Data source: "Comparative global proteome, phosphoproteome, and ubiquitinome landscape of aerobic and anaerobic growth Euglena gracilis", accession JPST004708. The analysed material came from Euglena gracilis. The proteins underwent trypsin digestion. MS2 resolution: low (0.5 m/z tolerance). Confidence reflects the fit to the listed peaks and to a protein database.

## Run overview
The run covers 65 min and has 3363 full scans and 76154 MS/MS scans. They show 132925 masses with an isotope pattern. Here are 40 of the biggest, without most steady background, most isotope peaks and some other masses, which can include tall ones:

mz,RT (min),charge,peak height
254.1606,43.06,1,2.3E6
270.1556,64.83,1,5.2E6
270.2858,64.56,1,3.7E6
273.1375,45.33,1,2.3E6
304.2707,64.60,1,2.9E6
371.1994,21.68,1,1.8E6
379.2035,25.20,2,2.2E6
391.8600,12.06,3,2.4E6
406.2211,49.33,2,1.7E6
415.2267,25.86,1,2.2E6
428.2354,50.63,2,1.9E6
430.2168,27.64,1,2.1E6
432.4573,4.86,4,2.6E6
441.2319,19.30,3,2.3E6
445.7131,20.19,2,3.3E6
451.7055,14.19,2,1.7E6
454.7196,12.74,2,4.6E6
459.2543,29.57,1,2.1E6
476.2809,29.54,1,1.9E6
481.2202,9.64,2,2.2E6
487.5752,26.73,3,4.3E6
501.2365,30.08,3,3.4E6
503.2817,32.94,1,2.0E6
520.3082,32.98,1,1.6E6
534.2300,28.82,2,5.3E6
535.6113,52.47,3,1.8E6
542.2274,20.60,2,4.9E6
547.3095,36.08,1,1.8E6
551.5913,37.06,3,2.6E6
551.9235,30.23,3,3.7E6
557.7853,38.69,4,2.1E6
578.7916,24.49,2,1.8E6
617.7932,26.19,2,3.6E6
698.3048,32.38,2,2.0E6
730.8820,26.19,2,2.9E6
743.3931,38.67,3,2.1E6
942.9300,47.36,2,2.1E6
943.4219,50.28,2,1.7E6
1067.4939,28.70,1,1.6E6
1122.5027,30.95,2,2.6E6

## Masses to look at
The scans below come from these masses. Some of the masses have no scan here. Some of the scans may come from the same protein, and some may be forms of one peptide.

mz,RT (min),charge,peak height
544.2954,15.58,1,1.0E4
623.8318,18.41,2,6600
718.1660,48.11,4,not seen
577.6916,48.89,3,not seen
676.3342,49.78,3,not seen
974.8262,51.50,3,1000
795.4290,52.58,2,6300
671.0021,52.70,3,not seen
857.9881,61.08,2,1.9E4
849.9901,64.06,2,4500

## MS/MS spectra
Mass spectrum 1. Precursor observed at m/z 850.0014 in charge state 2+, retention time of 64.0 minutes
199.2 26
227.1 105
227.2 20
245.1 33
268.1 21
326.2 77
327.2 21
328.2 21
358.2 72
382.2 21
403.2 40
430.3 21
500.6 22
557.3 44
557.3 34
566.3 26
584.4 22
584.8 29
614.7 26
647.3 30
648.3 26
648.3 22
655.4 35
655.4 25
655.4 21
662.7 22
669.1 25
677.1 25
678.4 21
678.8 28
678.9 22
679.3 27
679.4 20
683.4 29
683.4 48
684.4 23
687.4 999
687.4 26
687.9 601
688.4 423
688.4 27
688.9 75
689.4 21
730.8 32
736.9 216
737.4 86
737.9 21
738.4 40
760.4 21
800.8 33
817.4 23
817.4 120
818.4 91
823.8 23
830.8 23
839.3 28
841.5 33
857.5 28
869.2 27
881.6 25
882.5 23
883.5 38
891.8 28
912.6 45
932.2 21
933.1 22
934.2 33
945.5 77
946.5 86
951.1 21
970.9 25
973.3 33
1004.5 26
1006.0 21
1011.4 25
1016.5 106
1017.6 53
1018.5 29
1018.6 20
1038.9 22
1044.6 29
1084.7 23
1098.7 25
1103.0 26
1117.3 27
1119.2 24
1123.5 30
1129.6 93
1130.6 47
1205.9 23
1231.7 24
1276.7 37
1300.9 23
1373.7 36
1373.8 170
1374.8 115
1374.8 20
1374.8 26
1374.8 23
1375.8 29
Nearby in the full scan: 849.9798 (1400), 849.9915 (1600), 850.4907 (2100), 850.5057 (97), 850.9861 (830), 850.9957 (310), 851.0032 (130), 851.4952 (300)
Proposed peptide: LLVPFLAQGLLMLDR
Match confidence: 0.99
Protein: 3-hydroxyacyl-CoA dehydrogenase (Q84T13, Euglena gracilis)
Assigned peaks:
199.2,a2
227.1,b2
326.2,b3
403.2,y3
647.3,y5
655.4,a6
683.4,b6
684.4,b6 isotope
687.4,y12++
736.9,y13++
760.4,y6
817.4,y7
882.5,b8
945.5,y8
1016.5,y9
1017.6,y9 isotope
1129.6,y10
1130.6,y10 isotope
1276.7,y11
1373.8,y12
1374.8,y12 isotope

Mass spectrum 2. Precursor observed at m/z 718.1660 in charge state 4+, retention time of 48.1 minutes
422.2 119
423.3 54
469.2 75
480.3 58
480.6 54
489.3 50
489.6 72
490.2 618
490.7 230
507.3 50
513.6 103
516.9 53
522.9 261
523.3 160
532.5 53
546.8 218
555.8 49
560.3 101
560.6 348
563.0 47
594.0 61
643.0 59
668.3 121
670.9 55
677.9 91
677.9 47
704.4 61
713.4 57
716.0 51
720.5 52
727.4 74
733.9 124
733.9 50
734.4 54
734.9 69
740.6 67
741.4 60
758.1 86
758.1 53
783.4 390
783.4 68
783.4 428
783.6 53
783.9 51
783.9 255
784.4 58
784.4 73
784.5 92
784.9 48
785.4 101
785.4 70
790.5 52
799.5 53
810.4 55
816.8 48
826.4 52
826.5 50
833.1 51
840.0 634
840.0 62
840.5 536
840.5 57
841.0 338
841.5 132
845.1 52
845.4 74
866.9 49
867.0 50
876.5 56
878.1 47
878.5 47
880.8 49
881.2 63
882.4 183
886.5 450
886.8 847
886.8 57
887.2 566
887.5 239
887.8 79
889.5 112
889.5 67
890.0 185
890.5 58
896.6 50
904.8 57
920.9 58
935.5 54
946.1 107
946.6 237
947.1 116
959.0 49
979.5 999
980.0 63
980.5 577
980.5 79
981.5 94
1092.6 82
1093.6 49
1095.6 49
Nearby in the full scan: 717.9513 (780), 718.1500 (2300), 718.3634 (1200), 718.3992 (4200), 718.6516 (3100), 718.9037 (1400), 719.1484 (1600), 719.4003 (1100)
Proposed peptide: IVPEIMAKAKAKGVEIVLPVDFVTSSK
Match confidence: 0.90
Protein: Phosphoglycerate kinase (PGKP, Q66PT3, Euglena gracilis)
Assigned peaks:
422.2,y4
490.2,y9++
522.9,b15+++
546.8,y10++
560.6,b16+++
668.3,y6
758.1,y14-H2O++
783.4,y7
783.9,b15++ or b22+++
840.0,b16++
882.4,y8 or b8
886.8,y25+++
890.0,b17++
946.6,b18++
979.5,y9
1092.6,y10
1093.6,y10 isotope

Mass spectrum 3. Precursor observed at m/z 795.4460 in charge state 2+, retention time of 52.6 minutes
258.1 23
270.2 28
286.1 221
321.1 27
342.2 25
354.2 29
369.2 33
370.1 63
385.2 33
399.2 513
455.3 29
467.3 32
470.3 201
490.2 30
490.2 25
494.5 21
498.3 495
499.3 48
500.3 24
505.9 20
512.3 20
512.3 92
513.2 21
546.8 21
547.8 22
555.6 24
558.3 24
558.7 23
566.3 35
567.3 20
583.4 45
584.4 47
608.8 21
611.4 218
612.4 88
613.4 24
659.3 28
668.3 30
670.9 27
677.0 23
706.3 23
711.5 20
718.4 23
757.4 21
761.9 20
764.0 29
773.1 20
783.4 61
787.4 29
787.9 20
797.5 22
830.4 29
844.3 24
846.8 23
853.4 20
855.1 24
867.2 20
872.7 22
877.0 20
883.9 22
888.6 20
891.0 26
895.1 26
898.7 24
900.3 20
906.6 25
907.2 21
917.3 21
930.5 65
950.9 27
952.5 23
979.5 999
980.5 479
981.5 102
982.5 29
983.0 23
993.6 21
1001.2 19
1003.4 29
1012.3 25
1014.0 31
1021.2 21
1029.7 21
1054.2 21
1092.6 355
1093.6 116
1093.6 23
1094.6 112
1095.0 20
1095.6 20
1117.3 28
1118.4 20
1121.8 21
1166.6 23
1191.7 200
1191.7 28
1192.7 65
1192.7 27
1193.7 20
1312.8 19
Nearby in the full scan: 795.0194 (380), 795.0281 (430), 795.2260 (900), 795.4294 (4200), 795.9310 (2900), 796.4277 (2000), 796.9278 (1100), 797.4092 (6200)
Against scan 2, the neutral mass is about 1279.76 Da lighter. The peaks in common include scan 2's y6, y7, y9 and y10.
Proposed peptide: GVEIVLPVDFVTSSK
Match confidence: 0.98
Protein: Phosphoglycerate kinase (PGKP, Q66PT3, Euglena gracilis)
Assigned peaks:
258.1,a3
286.1,b3
321.1,y3
399.2,b4
470.3,a5
498.3,b5
499.3,b5 isotope
583.4,a6
611.4,b6
612.4,b6 isotope
668.3,y6
783.4,y7
979.5,y9
980.5,y9 isotope
1092.6,y10
1093.6,y10 isotope
1191.7,y11

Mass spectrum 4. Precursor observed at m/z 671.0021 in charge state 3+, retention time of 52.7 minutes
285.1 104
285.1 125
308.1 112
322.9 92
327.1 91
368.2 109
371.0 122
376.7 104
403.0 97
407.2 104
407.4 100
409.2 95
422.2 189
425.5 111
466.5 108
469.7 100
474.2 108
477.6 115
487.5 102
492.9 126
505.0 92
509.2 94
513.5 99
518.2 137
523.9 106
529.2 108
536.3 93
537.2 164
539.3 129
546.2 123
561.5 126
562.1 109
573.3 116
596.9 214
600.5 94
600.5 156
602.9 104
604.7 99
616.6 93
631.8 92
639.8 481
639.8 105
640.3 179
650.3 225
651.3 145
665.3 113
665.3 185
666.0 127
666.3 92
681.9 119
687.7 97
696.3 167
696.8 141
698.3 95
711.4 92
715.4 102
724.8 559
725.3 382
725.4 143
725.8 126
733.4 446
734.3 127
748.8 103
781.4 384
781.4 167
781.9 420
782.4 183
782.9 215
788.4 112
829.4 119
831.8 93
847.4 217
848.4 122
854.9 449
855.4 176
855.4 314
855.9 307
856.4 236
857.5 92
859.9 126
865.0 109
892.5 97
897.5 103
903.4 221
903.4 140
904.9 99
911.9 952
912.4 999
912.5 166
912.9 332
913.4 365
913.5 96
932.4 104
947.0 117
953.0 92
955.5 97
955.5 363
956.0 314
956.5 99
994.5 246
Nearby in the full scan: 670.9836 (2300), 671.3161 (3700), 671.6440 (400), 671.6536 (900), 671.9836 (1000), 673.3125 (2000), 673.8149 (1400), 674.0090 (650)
Proposed peptide: TSNFLGLHFFNPVQMMK
Match confidence: 0.99
Protein: 3-hydroxyacyl-CoA dehydrogenase (Q84T13, Euglena gracilis)
Assigned peaks:
409.2,y3
509.2,b9++
537.2,y4
639.8,y10++ or b11++
696.3,y11++
715.4,b7-H2O or y6-H2O
724.8,y12++
733.4,y6 or b7
781.9,y13++
847.4,y7
848.4,y7 isotope
854.9,y14++
912.4,y15++
955.5,y16++
994.5,y8

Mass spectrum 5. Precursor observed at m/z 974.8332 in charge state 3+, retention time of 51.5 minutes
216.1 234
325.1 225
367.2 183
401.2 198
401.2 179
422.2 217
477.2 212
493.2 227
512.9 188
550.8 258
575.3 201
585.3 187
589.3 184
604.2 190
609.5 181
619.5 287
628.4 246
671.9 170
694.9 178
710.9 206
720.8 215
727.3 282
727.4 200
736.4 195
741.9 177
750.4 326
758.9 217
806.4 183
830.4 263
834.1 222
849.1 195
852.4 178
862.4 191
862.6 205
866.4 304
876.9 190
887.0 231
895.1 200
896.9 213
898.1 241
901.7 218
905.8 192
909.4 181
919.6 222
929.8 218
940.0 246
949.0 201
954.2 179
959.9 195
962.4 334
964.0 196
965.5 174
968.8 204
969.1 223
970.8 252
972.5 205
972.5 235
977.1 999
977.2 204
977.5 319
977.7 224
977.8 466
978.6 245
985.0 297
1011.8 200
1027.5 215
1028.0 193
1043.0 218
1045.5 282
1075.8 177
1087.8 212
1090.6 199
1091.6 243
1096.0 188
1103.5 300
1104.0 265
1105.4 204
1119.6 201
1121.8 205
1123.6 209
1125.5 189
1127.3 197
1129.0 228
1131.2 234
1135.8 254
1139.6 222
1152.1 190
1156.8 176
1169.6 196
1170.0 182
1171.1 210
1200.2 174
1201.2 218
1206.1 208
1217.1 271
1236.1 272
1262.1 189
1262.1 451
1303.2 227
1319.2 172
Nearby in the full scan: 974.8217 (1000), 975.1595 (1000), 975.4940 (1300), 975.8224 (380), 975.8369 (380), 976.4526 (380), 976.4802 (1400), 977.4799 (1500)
Proposed peptide: TNALNAATIQASKTIIWNGPMGVFEM[+15.9949]K
Match confidence: 0.45
Also possible: TNALNAATIQASKTIIWNGPM[+15.9949]GVFEMK (confidence 0.40)
Protein: Phosphoglycerate kinase (PGKP, Q66PT3, Euglena gracilis)
Assigned peaks (first sequence):
216.1,b2
585.3,b6
750.4,b15++
806.4,b16++
852.4,b9-H2O
969.1,precursor-H2O+++
985.0,b19++
1125.5,y10
1139.6,b12-NH3
1169.6,y21++
1262.1,y23++

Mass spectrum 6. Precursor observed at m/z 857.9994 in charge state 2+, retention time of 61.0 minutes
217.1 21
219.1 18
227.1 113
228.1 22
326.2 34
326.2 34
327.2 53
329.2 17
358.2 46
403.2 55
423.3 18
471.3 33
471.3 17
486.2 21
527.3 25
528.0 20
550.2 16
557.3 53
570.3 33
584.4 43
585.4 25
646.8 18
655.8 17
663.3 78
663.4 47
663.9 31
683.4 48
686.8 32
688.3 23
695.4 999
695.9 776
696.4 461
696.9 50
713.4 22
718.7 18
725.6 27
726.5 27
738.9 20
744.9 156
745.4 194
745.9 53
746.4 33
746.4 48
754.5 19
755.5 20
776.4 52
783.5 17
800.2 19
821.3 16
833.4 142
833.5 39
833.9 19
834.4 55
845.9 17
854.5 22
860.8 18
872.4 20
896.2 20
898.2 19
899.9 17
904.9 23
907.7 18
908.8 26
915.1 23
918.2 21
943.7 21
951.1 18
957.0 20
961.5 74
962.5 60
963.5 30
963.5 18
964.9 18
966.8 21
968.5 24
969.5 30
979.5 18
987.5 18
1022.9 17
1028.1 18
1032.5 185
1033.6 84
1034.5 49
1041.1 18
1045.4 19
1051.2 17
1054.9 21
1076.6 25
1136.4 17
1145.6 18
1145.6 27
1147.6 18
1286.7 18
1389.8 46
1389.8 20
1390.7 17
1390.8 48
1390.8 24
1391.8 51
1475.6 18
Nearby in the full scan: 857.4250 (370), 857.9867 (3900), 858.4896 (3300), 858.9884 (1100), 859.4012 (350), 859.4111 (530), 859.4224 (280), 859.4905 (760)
Against scan 1, the neutral mass is about 16.00 Da heavier. The peaks in common include that scan's b2, b3, b6 and y3. Shifted by that mass: that scan's y5 to 663.3, y6 to 776.4, y7 to 833.4, y8 to 961.5, y9 to 1032.5.
Proposed peptide: LLVPFLAQGLLM[+15.9949]LDR
Match confidence: 0.99
Protein: 3-hydroxyacyl-CoA dehydrogenase (Q84T13, Euglena gracilis)
Assigned peaks:
227.1,b2
326.2,b3
403.2,y3
570.3,b5
663.3,y5
683.4,b6
695.4,y12++
726.5,a7
745.4,y13++
776.4,y6
833.4,y7
854.5,a8
961.5,y8
1032.5,y9
1033.6,y9 isotope
1145.6,y10
1389.8,y12

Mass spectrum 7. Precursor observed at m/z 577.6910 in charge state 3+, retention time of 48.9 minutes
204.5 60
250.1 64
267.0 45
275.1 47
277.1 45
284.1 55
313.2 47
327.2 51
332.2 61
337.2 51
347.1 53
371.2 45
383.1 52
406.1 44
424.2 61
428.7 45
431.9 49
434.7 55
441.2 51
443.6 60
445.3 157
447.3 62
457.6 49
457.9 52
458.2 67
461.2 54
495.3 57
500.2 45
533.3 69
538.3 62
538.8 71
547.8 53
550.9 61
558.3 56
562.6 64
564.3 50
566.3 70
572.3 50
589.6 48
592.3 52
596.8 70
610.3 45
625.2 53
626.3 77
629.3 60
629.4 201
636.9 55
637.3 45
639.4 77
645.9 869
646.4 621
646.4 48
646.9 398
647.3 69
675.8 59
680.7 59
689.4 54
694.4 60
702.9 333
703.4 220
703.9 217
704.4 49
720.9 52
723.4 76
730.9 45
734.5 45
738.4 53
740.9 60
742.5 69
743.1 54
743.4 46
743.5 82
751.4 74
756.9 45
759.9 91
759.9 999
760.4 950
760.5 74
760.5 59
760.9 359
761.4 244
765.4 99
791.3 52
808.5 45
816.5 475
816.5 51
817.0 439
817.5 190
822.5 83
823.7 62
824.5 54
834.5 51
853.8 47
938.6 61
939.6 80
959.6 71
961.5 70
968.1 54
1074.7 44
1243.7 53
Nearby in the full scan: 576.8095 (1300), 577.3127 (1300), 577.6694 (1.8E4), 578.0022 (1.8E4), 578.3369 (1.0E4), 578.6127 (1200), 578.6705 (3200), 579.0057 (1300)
Proposed peptide: VLNNPVRPVLAILGGAK
Match confidence: 0.99
Protein: Phosphoglycerate kinase (PGKP, Q66PT3, Euglena gracilis)
Assigned peaks:
275.1,y3
327.2,b3
332.2,y4
441.2,b4
445.3,y5
538.3,b5
558.3,y6
629.4,y7
637.3,b6
645.9,y13++
702.9,y14++
742.5,y8
759.9,y15++
765.4,a7
816.5,y16++
938.6,y10

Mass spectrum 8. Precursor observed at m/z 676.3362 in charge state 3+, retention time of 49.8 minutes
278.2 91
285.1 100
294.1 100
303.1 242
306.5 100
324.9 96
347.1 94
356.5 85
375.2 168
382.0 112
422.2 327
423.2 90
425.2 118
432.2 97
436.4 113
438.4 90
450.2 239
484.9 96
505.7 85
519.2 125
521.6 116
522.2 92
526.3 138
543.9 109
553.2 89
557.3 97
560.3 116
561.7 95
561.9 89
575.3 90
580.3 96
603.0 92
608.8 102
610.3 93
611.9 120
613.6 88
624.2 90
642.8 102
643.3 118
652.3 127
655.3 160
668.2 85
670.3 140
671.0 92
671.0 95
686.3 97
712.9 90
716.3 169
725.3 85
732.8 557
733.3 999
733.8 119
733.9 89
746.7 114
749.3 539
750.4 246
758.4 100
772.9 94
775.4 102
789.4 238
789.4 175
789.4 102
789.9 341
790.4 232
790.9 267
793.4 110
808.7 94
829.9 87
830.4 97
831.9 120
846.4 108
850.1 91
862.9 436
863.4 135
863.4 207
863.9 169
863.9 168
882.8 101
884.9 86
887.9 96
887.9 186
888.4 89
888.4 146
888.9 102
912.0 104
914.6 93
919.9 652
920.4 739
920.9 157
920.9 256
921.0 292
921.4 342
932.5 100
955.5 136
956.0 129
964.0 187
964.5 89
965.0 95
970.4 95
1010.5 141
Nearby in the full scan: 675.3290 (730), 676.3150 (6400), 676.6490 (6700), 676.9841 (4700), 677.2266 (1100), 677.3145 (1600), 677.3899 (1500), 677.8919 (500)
Proposed peptide: TSNFLGLHFFNPVQM[+15.9949]MK
Match confidence: 0.50
Also possible: TSNFLGLHFFNPVQMM[+15.9949]K (confidence 0.50)
Protein: 3-hydroxyacyl-CoA dehydrogenase (Q84T13, Euglena gracilis)
Assigned peaks (first sequence):
278.2,y2
285.1,b3-H2O
303.1,b3
422.2,a4
425.2,y3
450.2,b4
505.7,y8++
553.2,y4
652.3,y5
716.3,b7-NH3
732.8,y12++
733.3,b7
749.3,y6
750.4,y6 isotope
789.9,y13++
846.4,y7-NH3
862.9,y14++
863.4,y7
920.4,y15++
1010.5,y8

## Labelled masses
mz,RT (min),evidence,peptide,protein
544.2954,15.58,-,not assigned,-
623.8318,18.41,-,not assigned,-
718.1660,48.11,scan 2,IVPEIMAKAKAKGVEIVLPVDFVTSSK,PGKP
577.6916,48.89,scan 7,VLNNPVRPVLAILGGAK,PGKP
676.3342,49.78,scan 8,TSNFLGLHFFNPVQM[+15.9949]MK (site uncertain),3-hydroxyacyl-CoA dehydrogenase (Q84T13)
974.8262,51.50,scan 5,TNALNAATIQASKTIIWNGPMGVFEM[+15.9949]K (site uncertain),PGKP
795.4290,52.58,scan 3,GVEIVLPVDFVTSSK,PGKP
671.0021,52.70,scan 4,TSNFLGLHFFNPVQMMK,3-hydroxyacyl-CoA dehydrogenase (Q84T13)
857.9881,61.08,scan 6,LLVPFLAQGLLM[+15.9949]LDR,3-hydroxyacyl-CoA dehydrogenase (Q84T13)
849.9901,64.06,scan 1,LLVPFLAQGLLMLDR,3-hydroxyacyl-CoA dehydrogenase (Q84T13)

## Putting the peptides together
- Scans 1, 4, 6 and 8: 2 peptides of 3-hydroxyacyl-CoA dehydrogenase (Q84T13, Euglena gracilis). These scans cover residues 160-176 and 219-233 of its 320 residues.
- Scans 2, 3, 5 and 7: 4 peptides of Phosphoglycerate kinase (PGKP, Q66PT3, Euglena gracilis). These scans cover residues 6-20, 49-75, 356-372 and 421-447 of its 1000 residues.